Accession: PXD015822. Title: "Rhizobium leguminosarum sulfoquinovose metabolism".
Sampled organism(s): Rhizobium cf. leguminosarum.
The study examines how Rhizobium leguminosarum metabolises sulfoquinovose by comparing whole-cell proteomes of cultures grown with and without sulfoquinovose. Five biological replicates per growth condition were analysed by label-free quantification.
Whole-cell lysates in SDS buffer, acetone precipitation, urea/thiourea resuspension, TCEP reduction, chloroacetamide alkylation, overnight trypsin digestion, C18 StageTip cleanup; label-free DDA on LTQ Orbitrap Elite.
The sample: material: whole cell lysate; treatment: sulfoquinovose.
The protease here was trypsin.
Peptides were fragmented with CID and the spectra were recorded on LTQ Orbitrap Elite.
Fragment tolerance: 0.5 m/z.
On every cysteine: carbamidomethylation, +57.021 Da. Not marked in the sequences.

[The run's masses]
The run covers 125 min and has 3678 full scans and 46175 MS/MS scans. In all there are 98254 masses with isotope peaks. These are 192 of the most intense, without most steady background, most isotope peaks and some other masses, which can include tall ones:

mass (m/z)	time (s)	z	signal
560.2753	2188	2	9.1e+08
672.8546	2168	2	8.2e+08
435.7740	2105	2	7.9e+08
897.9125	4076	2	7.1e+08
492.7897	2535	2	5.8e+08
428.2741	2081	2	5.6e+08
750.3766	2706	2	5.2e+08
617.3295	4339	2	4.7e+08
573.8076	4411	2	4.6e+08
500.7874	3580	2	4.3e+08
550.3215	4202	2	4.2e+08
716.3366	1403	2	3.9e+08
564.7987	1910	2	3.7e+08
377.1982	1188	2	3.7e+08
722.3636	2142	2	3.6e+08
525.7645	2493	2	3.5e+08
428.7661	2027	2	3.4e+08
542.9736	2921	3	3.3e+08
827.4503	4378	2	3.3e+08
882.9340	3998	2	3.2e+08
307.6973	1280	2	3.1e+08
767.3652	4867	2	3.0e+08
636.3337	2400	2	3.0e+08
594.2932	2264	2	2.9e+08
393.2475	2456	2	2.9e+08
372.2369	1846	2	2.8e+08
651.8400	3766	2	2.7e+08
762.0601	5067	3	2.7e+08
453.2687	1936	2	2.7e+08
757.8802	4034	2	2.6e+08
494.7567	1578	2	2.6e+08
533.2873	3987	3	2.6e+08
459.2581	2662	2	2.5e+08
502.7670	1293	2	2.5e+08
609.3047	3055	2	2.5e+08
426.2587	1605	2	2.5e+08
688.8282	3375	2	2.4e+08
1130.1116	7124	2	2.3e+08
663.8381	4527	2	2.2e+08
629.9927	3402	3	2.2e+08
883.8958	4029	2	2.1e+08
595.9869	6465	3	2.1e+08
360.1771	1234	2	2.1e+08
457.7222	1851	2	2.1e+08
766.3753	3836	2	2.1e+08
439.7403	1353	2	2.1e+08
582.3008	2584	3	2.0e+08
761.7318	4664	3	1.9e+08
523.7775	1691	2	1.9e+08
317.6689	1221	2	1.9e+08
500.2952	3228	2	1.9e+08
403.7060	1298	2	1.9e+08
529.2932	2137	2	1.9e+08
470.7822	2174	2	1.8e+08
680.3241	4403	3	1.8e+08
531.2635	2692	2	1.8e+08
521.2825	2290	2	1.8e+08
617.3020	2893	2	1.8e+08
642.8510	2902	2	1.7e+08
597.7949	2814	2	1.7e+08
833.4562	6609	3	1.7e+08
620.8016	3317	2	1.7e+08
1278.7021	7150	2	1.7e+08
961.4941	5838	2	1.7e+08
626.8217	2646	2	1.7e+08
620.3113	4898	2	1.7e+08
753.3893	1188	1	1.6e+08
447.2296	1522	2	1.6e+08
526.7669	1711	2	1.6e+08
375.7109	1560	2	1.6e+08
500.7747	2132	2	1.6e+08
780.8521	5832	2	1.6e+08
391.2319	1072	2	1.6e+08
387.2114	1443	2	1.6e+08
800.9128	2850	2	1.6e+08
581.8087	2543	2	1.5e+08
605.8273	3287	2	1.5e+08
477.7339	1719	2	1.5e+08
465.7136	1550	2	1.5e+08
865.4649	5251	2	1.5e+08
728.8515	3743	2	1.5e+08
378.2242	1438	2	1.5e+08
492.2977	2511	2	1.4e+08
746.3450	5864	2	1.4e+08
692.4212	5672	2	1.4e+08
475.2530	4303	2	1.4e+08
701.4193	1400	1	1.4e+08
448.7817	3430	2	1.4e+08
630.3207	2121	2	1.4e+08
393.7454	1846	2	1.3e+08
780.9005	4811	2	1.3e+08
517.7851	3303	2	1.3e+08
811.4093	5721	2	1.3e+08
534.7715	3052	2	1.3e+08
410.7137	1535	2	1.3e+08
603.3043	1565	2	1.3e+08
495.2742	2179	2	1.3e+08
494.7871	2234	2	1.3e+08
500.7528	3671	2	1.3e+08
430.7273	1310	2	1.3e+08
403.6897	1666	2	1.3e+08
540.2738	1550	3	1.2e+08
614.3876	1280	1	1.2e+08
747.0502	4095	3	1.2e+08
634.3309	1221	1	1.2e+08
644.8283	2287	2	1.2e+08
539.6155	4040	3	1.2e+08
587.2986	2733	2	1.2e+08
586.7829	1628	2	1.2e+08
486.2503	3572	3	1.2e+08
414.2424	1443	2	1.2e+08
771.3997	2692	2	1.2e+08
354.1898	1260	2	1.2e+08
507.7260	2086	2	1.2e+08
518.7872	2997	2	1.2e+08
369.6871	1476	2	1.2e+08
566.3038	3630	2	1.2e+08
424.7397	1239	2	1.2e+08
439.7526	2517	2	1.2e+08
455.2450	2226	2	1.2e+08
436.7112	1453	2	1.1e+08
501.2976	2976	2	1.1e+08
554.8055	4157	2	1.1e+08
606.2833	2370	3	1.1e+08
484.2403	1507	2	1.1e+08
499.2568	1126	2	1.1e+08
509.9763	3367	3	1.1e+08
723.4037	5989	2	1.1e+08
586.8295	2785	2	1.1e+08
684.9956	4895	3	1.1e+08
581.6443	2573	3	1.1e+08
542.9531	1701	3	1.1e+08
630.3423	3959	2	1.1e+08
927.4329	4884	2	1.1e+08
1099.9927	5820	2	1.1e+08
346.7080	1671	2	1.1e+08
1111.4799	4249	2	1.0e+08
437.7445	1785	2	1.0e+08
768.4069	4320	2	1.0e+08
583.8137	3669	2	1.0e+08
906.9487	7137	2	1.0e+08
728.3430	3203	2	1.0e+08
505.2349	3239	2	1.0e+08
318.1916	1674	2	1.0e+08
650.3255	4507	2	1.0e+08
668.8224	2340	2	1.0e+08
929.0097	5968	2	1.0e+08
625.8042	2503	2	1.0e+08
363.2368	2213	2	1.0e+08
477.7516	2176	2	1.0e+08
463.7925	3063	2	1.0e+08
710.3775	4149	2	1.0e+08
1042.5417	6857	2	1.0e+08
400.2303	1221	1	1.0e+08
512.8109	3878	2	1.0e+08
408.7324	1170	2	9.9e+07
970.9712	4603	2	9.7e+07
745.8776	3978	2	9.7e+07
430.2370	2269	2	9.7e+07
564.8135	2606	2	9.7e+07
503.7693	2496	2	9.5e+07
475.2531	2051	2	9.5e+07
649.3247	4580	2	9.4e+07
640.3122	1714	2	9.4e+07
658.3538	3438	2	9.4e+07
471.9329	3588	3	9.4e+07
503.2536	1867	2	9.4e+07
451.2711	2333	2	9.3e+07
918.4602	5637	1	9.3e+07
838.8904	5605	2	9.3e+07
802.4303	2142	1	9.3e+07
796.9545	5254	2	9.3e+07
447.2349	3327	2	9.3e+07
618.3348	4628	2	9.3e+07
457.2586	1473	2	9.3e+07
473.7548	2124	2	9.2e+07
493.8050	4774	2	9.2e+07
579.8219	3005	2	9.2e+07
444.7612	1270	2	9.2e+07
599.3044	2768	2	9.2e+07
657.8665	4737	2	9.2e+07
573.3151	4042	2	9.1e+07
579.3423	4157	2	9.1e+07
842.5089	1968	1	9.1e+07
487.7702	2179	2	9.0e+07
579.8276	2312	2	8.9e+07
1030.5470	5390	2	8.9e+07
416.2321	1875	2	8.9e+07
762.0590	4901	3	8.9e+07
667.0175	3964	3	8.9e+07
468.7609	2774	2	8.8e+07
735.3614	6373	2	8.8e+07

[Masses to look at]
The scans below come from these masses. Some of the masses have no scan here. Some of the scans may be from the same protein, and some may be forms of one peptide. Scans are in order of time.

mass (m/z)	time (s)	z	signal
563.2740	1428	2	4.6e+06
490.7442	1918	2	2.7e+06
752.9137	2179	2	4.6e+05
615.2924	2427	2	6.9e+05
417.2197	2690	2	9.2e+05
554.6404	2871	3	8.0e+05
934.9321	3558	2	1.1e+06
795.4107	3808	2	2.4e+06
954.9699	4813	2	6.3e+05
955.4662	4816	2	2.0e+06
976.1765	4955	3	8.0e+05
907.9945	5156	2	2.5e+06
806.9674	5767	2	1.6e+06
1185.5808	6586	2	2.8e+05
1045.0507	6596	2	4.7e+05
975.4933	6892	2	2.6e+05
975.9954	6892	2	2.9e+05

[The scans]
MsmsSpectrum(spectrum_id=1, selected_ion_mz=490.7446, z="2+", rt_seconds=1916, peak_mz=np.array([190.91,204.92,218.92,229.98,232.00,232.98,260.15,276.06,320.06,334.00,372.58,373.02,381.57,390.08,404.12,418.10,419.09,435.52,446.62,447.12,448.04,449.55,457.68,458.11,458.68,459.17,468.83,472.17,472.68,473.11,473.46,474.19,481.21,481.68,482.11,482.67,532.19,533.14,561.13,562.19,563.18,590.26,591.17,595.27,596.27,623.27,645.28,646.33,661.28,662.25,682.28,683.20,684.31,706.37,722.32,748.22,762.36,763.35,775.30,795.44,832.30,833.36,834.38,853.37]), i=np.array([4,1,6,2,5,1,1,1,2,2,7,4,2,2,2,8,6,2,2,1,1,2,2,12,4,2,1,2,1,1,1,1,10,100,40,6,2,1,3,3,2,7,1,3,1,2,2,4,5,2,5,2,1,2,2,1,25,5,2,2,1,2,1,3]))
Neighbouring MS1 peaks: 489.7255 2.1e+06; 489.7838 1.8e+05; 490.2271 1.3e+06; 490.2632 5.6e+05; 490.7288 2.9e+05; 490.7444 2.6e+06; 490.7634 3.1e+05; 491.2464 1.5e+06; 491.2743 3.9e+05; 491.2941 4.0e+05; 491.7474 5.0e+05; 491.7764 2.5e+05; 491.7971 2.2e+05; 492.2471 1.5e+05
Candidates:
* FATAWQEK | confident, 99%
Peak annotations: [(590.26, "y4"), (661.28, "y5"), (762.36, "y6"), (218.92, "b2"), (320.06, "b3"), (481.68, "prec-18^2+"), (591.17, "y4 iso1"), (662.25, "y5 iso1"), (763.35, "y6 iso1")]

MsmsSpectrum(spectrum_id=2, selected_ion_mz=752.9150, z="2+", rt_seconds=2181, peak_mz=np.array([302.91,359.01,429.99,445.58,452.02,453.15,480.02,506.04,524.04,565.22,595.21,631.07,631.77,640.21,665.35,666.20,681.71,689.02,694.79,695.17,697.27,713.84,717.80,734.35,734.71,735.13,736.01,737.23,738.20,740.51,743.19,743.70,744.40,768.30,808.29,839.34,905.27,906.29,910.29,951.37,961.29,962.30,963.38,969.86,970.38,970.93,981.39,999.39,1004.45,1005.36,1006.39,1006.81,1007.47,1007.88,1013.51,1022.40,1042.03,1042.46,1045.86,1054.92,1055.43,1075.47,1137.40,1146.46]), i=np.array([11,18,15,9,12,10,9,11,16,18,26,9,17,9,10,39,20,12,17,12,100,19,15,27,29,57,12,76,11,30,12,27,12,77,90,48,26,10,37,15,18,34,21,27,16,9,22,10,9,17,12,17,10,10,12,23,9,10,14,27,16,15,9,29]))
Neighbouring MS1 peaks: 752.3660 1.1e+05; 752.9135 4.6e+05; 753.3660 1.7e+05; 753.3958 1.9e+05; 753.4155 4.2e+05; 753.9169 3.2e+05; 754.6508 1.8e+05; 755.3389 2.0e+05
Candidates: no confident match

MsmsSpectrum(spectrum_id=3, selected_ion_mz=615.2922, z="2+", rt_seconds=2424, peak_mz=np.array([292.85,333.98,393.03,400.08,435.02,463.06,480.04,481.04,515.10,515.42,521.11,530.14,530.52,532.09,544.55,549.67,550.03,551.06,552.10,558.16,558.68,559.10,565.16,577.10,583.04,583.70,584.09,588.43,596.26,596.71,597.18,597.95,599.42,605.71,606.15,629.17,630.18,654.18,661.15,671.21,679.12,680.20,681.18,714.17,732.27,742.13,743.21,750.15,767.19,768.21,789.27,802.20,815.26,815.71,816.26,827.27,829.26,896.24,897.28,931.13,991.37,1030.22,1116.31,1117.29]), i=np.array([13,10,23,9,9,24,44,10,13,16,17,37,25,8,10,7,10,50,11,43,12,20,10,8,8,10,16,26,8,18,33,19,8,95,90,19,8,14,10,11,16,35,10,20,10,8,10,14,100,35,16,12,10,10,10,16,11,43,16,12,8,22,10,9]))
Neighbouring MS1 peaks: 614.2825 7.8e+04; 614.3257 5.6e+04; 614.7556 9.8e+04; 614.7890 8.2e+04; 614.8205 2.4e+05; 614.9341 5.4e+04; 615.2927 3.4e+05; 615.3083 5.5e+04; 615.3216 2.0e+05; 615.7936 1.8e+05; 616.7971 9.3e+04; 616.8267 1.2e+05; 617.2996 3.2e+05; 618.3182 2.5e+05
Candidates:
* LGYESEASFAR | fairly confident, 90%
* LGYESEAAFSR | doubtful, 5%
Peak annotations, taking the likeliest candidate: [(393.03, "y3"), (480.04, "y4"), (551.06, "y5"), (680.20, "y6"), (767.19, "y7"), (896.24, "y8"), (530.14, "y9^2+"), (1116.31, "y10"), (558.68, "y10^2+"), (333.98, "b3"), (463.06, "b4"), (550.03, "b5"), (679.12, "b6"), (750.15, "b7"), (549.67, "y10-18^2+"), (532.09, "b5-18"), (661.15, "b6-18"), (435.02, "a4"), (606.15, "prec-18^2+"), (481.04, "y4 iso1"), (552.10, "y5 iso1"), (681.18, "y6 iso1"), (768.21, "y7 iso1"), (897.28, "y8 iso1")]

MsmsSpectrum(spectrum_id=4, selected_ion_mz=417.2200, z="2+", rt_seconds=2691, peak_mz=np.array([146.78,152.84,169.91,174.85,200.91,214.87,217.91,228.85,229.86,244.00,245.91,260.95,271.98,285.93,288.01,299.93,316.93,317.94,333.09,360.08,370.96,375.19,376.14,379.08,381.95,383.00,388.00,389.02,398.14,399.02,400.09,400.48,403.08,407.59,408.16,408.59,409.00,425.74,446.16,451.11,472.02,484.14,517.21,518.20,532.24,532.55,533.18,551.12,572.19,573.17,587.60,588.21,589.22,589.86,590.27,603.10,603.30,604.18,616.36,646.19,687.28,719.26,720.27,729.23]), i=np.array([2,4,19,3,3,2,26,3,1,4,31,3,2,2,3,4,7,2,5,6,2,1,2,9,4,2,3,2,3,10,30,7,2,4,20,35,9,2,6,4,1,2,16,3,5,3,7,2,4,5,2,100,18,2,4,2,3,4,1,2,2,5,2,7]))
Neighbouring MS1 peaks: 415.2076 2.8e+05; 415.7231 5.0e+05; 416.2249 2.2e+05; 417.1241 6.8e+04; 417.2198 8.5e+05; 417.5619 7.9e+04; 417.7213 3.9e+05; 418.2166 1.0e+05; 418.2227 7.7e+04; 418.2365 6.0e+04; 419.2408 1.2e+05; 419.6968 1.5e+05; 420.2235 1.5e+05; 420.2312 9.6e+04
Candidates:
* NEGSLSVK | leaning, 80%
* NMAAASLR | doubtful, 10%
Peak annotations, taking the likeliest candidate: [(245.91, "y2"), (333.09, "y3"), (446.16, "y4"), (533.18, "y5"), (719.26, "y7"), (244.00, "b2"), (388.00, "b4"), (588.21, "b6"), (572.19, "y6-18"), (573.17, "y6-17"), (370.96, "b4-17"), (484.14, "b5-17"), (408.59, "prec-18^2+"), (589.22, "b6 iso1"), (720.27, "y7 iso1")]

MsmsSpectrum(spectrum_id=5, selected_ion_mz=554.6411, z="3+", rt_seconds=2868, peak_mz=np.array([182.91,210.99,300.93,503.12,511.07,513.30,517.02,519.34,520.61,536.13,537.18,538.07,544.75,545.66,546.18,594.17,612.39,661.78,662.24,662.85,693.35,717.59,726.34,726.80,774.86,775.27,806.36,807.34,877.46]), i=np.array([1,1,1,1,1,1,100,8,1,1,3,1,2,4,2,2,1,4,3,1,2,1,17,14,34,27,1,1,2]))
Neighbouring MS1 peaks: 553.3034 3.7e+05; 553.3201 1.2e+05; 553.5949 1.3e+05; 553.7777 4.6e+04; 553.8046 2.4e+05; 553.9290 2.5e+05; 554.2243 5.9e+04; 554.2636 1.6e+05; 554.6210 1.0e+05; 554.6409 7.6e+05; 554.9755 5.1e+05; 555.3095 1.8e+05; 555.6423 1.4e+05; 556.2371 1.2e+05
Candidates: no peptide assigned

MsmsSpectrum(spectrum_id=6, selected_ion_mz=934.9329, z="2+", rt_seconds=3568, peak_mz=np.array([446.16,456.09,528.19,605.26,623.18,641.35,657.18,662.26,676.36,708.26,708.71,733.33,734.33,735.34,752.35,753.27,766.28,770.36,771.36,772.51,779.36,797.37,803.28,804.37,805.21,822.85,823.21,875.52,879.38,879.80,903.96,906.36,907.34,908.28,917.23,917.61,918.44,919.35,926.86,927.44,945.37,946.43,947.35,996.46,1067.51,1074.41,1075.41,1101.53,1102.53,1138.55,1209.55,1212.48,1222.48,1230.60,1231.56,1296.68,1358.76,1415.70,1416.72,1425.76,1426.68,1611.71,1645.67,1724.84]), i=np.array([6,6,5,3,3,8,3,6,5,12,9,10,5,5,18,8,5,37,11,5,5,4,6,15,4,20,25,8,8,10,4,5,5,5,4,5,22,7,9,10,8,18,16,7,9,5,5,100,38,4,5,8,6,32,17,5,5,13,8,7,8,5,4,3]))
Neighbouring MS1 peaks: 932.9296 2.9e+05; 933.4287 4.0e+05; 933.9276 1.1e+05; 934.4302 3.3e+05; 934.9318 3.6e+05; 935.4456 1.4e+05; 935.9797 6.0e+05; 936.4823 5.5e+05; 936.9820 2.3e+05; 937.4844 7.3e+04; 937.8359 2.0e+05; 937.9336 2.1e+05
Candidates: unassigned

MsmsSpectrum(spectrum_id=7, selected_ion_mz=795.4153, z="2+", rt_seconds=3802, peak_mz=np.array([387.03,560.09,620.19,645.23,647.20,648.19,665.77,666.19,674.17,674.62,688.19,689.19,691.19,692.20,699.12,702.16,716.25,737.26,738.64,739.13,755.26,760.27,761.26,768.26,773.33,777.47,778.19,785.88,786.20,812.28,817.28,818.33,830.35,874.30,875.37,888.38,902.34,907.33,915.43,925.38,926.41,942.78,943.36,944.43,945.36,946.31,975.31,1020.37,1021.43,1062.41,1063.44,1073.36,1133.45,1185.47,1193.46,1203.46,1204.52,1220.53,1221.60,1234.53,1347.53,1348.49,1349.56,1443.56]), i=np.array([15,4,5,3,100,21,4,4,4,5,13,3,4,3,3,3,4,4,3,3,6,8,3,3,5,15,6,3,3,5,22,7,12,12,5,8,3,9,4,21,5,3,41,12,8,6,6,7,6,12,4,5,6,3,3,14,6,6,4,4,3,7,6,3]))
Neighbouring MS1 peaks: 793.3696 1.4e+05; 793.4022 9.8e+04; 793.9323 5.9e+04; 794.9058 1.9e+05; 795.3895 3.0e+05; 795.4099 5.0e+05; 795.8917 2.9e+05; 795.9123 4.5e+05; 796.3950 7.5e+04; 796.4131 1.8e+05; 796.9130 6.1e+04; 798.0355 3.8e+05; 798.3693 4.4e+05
Candidates:
* IEITASSAGIPYPDR | fairly confident, 90%
Peak annotations: [(387.03, "y3"), (647.20, "y5"), (760.27, "y6"), (817.28, "y7"), (888.38, "y8"), (975.31, "y9"), (1062.41, "y10"), (1133.45, "y11"), (1234.53, "y12"), (1347.53, "y13"), (702.16, "b7"), (773.33, "b8"), (830.35, "b9"), (943.36, "b10"), (1203.46, "b12"), (755.26, "b8-18"), (812.28, "b9-18"), (925.38, "b10-18"), (1185.47, "b12-18"), (915.43, "a10"), (648.19, "y5 iso1"), (761.26, "y6 iso1"), (818.33, "y7 iso1"), (926.41, "b10-18 iso1"), (944.43, "b10 iso1"), (1063.44, "y10 iso1"), (1204.52, "b12 iso1")]

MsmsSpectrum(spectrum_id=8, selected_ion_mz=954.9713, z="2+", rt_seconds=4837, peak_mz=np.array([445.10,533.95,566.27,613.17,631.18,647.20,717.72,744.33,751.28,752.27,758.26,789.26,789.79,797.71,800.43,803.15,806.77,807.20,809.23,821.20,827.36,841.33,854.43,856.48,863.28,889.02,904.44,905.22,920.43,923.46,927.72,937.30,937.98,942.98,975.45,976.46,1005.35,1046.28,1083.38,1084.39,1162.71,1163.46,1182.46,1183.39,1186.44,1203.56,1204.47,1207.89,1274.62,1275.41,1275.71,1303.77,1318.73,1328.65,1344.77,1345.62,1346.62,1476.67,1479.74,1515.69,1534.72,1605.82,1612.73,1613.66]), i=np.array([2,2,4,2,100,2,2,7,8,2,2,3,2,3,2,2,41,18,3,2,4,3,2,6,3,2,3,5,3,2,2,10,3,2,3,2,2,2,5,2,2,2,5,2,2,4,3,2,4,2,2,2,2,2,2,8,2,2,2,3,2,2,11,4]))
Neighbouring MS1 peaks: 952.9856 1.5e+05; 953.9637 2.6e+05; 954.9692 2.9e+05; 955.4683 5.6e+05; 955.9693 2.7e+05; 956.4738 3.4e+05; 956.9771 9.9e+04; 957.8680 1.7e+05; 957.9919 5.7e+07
Candidates:
* FVMEGAADIAQETGLATGK | fairly confident, 90%
Peak annotations: [(904.44, "y9"), (975.45, "y10"), (1203.56, "y12"), (1274.62, "y13"), (1005.35, "b10"), (1515.69, "b15-18"), (976.46, "y10 iso1"), (1204.47, "y12 iso1")]

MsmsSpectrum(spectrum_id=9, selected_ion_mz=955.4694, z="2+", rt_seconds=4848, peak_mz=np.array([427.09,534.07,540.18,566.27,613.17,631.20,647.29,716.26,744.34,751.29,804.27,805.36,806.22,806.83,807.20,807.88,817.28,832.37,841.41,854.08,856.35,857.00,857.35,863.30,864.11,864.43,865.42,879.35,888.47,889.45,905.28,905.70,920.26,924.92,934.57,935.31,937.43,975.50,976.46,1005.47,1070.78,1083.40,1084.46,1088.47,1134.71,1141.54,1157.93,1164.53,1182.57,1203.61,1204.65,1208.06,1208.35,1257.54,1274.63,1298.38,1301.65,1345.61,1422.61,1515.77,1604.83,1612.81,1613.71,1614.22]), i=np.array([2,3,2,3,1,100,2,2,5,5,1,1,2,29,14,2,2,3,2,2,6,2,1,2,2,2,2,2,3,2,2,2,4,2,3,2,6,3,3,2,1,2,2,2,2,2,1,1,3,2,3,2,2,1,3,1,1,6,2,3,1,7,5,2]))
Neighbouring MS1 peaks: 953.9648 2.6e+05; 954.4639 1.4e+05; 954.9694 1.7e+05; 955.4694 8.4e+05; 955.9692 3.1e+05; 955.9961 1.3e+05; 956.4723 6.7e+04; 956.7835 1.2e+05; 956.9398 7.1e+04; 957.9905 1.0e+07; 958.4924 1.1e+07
Candidates:
* FVMEGAADIAQETGLATGK at M+1 | fairly confident, 90%
* TPVPGLYVNCGWGTGGFK | doubtful, 5%
Peak annotations, taking the likeliest candidate: [(975.50, "y10"), (1274.63, "y13"), (934.57, "b9"), (1515.77, "b15-18")]

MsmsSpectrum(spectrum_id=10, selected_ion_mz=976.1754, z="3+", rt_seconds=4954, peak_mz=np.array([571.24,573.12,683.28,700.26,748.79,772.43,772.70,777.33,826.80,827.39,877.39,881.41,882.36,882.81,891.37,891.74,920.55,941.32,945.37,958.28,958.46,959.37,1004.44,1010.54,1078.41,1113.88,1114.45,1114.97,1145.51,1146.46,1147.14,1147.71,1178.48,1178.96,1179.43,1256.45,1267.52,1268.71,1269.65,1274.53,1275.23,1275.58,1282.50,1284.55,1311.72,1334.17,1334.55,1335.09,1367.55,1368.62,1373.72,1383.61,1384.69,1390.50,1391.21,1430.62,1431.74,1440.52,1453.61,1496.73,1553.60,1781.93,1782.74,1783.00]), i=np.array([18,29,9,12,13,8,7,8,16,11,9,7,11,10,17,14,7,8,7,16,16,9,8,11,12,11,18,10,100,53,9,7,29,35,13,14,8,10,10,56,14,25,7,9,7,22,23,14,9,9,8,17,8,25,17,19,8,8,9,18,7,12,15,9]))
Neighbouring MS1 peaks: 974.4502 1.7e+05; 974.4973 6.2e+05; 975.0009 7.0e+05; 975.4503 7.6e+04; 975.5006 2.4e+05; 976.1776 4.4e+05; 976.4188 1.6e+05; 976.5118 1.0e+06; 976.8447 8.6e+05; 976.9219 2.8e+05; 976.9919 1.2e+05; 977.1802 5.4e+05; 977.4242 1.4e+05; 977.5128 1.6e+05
Candidates:
* IATAAESKPLSWGAIGVEPQGYEPDVLK | fairly confident, 90%
Peak annotations: [(571.24, "y5"), (700.26, "y6"), (1145.51, "y10"), (1274.53, "y11"), (1373.72, "y12"), (1430.62, "y13"), (772.70, "y14^2+"), (1078.41, "y20^2+"), (881.41, "y25^3+"), (1383.61, "b14"), (1496.73, "b15"), (748.79, "b15^2+"), (777.33, "b16^2+"), (826.80, "b17^2+"), (1781.93, "b18"), (891.37, "b18^2+"), (1004.44, "b20^2+"), (1114.45, "b22^2+"), (1178.96, "b23^2+"), (1284.55, "b25^2+"), (1334.55, "b26^2+"), (1390.50, "b27^2+"), (1256.45, "y11-18"), (882.36, "b18-18^2+"), (683.28, "y6-17 or b14-18^2+"), (1146.46, "y10 iso1"), (1384.69, "b14 iso1"), (1431.74, "y13 iso1"), (1782.74, "b18 iso1")]

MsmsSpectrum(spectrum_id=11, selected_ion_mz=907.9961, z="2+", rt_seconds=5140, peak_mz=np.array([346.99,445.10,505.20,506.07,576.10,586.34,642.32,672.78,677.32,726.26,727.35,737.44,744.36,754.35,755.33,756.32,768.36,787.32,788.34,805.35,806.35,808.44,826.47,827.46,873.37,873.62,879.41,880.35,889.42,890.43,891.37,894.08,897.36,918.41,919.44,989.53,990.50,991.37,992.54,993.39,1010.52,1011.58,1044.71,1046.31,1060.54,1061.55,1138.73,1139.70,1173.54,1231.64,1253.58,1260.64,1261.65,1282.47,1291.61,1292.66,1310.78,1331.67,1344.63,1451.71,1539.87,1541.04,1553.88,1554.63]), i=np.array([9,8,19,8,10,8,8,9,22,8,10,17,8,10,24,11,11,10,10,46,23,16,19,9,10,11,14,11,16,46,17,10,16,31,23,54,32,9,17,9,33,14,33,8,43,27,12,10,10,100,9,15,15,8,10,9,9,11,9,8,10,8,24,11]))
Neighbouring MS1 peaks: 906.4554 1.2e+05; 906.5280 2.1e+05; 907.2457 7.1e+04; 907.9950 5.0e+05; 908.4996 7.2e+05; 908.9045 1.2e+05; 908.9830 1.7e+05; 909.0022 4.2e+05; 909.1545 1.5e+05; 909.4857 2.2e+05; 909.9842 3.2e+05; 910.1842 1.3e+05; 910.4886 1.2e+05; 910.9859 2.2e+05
Candidates:
* LAADLASLAALQTASAAEK | confident, 99%
Peak annotations: [(346.99, "y3"), (505.20, "y5"), (677.32, "y7"), (805.35, "y8"), (918.41, "y9"), (989.53, "y10"), (1060.54, "y11"), (1173.54, "y12"), (1260.64, "y13"), (1331.67, "y14"), (642.32, "b7"), (755.33, "b8"), (826.47, "b9"), (897.36, "b10"), (1010.52, "b11"), (1138.73, "b12"), (1310.78, "b14"), (1539.87, "b17"), (787.32, "y8-18"), (737.44, "b8-18"), (808.44, "b9-18"), (879.41, "b10-18"), (992.54, "b11-18"), (1451.71, "b16-17"), (727.35, "a8"), (506.07, "y5 iso1"), (756.32, "b8 iso1"), (806.35, "y8 iso1"), (827.46, "b9 iso1"), (990.50, "y10 iso1"), (993.39, "b11-18 iso1"), (1011.58, "b11 iso1"), (1061.55, "y11 iso1"), (1139.70, "b12 iso1"), (1261.65, "y13 iso1"), (1541.04, "b17 iso1")]

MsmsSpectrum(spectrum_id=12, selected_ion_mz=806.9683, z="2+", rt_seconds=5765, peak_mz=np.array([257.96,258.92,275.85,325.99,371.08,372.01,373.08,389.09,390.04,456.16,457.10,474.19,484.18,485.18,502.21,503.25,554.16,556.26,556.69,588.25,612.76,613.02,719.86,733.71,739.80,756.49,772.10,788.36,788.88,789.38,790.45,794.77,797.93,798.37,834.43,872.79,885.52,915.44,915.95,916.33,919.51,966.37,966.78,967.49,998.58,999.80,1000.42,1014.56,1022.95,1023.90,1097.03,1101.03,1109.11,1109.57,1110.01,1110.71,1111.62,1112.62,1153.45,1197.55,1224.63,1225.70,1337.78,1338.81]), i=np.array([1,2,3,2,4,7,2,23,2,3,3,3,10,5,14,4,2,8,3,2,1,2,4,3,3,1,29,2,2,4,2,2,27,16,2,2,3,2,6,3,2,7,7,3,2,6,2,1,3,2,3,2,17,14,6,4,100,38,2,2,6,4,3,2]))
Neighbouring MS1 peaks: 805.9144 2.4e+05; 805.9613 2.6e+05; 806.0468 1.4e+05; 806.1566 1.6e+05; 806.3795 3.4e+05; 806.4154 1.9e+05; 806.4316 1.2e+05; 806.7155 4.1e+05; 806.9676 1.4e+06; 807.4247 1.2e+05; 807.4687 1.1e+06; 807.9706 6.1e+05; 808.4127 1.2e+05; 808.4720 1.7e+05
Candidates:
* QFLIPESPIGASLIK | tentative, 50%
* QFLLPESPIGASLIK | tentative, 50%
Peak annotations, taking the likeliest candidate: [(588.25, "y6"), (885.52, "y9"), (1111.62, "y11"), (556.26, "y11^2+"), (1224.63, "y12"), (1337.78, "y13"), (389.09, "b3"), (502.21, "b4"), (371.08, "b3-18"), (372.01, "b3-17"), (484.18, "b4-18"), (474.19, "a4"), (797.93, "prec-18^2+"), (390.04, "b3 iso1"), (503.25, "b4 iso1"), (1112.62, "y11 iso1"), (1225.70, "y12 iso1"), (1338.81, "y13 iso1")]

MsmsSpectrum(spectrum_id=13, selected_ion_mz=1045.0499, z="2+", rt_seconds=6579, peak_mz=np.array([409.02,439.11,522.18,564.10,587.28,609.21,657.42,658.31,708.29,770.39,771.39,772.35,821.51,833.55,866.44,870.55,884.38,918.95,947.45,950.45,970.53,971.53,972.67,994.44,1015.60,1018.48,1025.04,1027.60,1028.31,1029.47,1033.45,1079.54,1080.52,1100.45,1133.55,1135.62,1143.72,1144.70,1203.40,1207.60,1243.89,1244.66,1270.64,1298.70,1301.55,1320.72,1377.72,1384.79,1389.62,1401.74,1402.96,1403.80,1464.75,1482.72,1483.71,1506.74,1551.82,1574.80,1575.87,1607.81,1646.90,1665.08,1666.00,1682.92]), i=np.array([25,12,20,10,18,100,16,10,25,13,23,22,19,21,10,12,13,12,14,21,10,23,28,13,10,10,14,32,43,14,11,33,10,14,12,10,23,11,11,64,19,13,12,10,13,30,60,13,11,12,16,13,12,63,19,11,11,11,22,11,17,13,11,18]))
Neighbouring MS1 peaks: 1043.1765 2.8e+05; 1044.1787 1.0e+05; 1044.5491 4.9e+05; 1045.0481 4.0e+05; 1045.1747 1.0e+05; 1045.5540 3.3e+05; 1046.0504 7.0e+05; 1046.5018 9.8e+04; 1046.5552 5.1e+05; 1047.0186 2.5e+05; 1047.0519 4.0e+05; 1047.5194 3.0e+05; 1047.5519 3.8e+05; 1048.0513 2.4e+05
Candidates: not identified

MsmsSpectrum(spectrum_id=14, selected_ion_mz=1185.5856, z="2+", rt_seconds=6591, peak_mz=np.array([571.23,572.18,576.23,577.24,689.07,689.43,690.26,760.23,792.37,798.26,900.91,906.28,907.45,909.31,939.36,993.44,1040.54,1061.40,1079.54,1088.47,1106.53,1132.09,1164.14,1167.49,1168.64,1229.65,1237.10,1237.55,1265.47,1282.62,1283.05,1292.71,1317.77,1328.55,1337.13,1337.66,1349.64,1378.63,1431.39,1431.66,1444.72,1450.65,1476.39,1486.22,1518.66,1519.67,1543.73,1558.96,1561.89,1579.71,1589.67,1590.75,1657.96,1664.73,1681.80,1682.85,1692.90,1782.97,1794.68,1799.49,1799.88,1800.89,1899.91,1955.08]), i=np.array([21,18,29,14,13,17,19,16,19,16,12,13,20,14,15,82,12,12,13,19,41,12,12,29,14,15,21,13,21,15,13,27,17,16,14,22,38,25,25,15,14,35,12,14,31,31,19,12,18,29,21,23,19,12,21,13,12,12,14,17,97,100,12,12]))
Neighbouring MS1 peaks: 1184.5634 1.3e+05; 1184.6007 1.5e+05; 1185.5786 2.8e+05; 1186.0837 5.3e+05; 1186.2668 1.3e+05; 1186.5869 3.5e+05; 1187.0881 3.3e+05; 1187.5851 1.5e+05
Candidates:
* LTEQVPIASFDDFFALGSQER | fairly confident, 90%
Peak annotations: [(576.23, "y5"), (689.43, "y6"), (907.45, "y8"), (1431.66, "y12"), (1518.66, "y13"), (1589.67, "y14"), (1799.88, "y16"), (571.23, "b5"), (939.36, "b9"), (1681.80, "b15"), (1664.73, "b15-17"), (760.23, "y7 or y13^2+"), (577.24, "y5 iso1"), (1519.67, "y13 iso1"), (1590.75, "y14 iso1"), (1682.85, "b15 iso1"), (1800.89, "y16 iso1")]

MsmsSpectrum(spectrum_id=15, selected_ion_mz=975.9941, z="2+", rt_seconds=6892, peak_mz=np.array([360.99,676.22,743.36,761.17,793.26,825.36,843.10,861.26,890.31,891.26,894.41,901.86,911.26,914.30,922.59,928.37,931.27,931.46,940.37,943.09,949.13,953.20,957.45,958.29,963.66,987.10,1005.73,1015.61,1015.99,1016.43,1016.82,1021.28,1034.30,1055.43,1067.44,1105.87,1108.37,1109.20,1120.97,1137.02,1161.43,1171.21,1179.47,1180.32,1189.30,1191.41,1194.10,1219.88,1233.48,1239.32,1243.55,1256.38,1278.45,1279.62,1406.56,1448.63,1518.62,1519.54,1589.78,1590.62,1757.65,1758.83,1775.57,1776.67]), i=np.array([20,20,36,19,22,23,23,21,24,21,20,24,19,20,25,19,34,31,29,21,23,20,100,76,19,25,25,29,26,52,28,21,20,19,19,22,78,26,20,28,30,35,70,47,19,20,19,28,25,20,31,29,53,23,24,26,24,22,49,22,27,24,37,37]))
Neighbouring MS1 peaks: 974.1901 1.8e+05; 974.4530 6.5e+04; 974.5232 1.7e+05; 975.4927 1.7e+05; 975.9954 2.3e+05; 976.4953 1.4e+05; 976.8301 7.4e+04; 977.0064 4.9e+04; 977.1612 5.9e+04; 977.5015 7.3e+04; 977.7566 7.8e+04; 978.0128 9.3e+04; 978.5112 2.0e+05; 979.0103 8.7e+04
Candidates:
* ATSLEGLVASMESEIASVR at M+1 | confident, 99%
Peak annotations: [(360.99, "y3"), (761.17, "y7"), (890.31, "y8"), (1021.28, "y9"), (1108.37, "y10"), (1179.47, "y11"), (1278.45, "y12"), (1448.63, "y14"), (1189.30, "b12"), (1518.62, "b15"), (1589.78, "b16"), (1775.57, "b18"), (911.26, "b10-18"), (1757.65, "b18-18"), (743.36, "a8 or y7-18"), (1161.43, "y11-18 or a12"), (1109.20, "y10 iso1"), (1180.32, "y11 iso1"), (1279.62, "y12 iso1"), (1519.54, "b15 iso1"), (1590.62, "b16 iso1"), (1758.83, "b18-18 iso1"), (1776.67, "b18 iso1")]

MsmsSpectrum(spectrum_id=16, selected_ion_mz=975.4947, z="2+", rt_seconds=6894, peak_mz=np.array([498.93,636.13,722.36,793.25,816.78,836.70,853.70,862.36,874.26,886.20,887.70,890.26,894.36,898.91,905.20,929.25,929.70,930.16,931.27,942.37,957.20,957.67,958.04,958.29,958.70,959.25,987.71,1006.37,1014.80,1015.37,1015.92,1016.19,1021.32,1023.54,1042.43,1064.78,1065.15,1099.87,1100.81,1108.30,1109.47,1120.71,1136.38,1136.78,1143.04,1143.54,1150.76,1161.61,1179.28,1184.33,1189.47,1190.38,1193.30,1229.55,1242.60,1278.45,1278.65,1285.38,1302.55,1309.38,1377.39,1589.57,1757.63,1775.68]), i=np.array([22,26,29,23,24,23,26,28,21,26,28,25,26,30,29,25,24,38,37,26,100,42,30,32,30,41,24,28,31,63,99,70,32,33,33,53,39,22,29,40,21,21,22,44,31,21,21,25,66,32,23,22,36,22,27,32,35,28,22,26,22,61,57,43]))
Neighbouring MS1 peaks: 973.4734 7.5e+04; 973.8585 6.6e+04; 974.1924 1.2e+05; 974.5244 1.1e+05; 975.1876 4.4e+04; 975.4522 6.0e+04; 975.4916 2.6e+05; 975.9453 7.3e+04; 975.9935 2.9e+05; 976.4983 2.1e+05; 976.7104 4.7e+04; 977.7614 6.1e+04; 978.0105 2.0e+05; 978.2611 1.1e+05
Candidates:
* ATSLEGLVASMESEIASVR | fairly confident, 90%
Peak annotations: [(890.26, "y8"), (1021.32, "y9"), (1108.30, "y10"), (1179.28, "y11"), (1278.65, "y12"), (929.25, "b10"), (1189.47, "b12"), (1589.57, "b16"), (1775.68, "b18"), (1109.47, "y10 iso1")]

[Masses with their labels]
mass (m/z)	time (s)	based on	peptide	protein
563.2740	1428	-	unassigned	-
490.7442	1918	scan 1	FATAWQEK	Amino acid ABC transporter (A0A179BNH6)
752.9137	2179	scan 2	unassigned	-
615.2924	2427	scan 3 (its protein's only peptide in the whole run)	LGYESEASFAR	AraC-like DNA-binding protein (A0A7W9ZZZ7) (rests on one peptide)
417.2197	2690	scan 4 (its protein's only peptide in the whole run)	NEGSLSVK (uncertain)	traA, if the peptide is right (rests on one peptide)
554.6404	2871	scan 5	unassigned	-
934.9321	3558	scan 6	unassigned	-
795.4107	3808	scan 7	IEITASSAGIPYPDR	Amino acid ABC transporter (A0A179BNH6)
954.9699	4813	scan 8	FVMEGAADIAQETGLATGK	Amino acid ABC transporter (A0A179BNH6)
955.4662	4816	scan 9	FVMEGAADIAQETGLATGK at M+1	Amino acid ABC transporter (A0A179BNH6)
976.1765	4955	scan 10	IATAAESKPLSWGAIGVEPQGYEPDVLK	Amino acid ABC transporter (A0A179BNH6)
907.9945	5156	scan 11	LAADLASLAALQTASAAEK	Septal ring factor EnvC (AmiA/AmiB activator) (A0AAE2MLS7)
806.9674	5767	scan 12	QFLIPESPIGASLIK (I or L uncertain)	Amino acid ABC transporter (A0A179BNH6)
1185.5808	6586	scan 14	LTEQVPIASFDDFFALGSQER	Aromatic amino acid lyase (A0A7Y2R2T3)
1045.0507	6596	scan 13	unassigned	-
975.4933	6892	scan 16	ATSLEGLVASMESEIASVR	Septal ring factor EnvC (AmiA/AmiB activator) (A0AAE2MLS7)
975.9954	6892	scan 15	ATSLEGLVASMESEIASVR at M+1	Septal ring factor EnvC (AmiA/AmiB activator) (A0AAE2MLS7)

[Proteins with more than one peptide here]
- Scans 1, 7, 8, 9, 10 and 12: 5 peptides of Amino acid ABC transporter (A4U53_26090, A0A179BNH6, Rhizobium leguminosarum). These scans cover residues 39-66, 77-95, 112-126, 158-165 and 171-185 of its 274 residues.
- Scans 11, 15 and 16: 2 peptides of Septal ring factor EnvC (AmiA/AmiB activator) (GGE16_003706, A0AAE2MLS7, Rhizobium leguminosarum). These scans cover residues 200-218 and 267-285 of its 476 residues.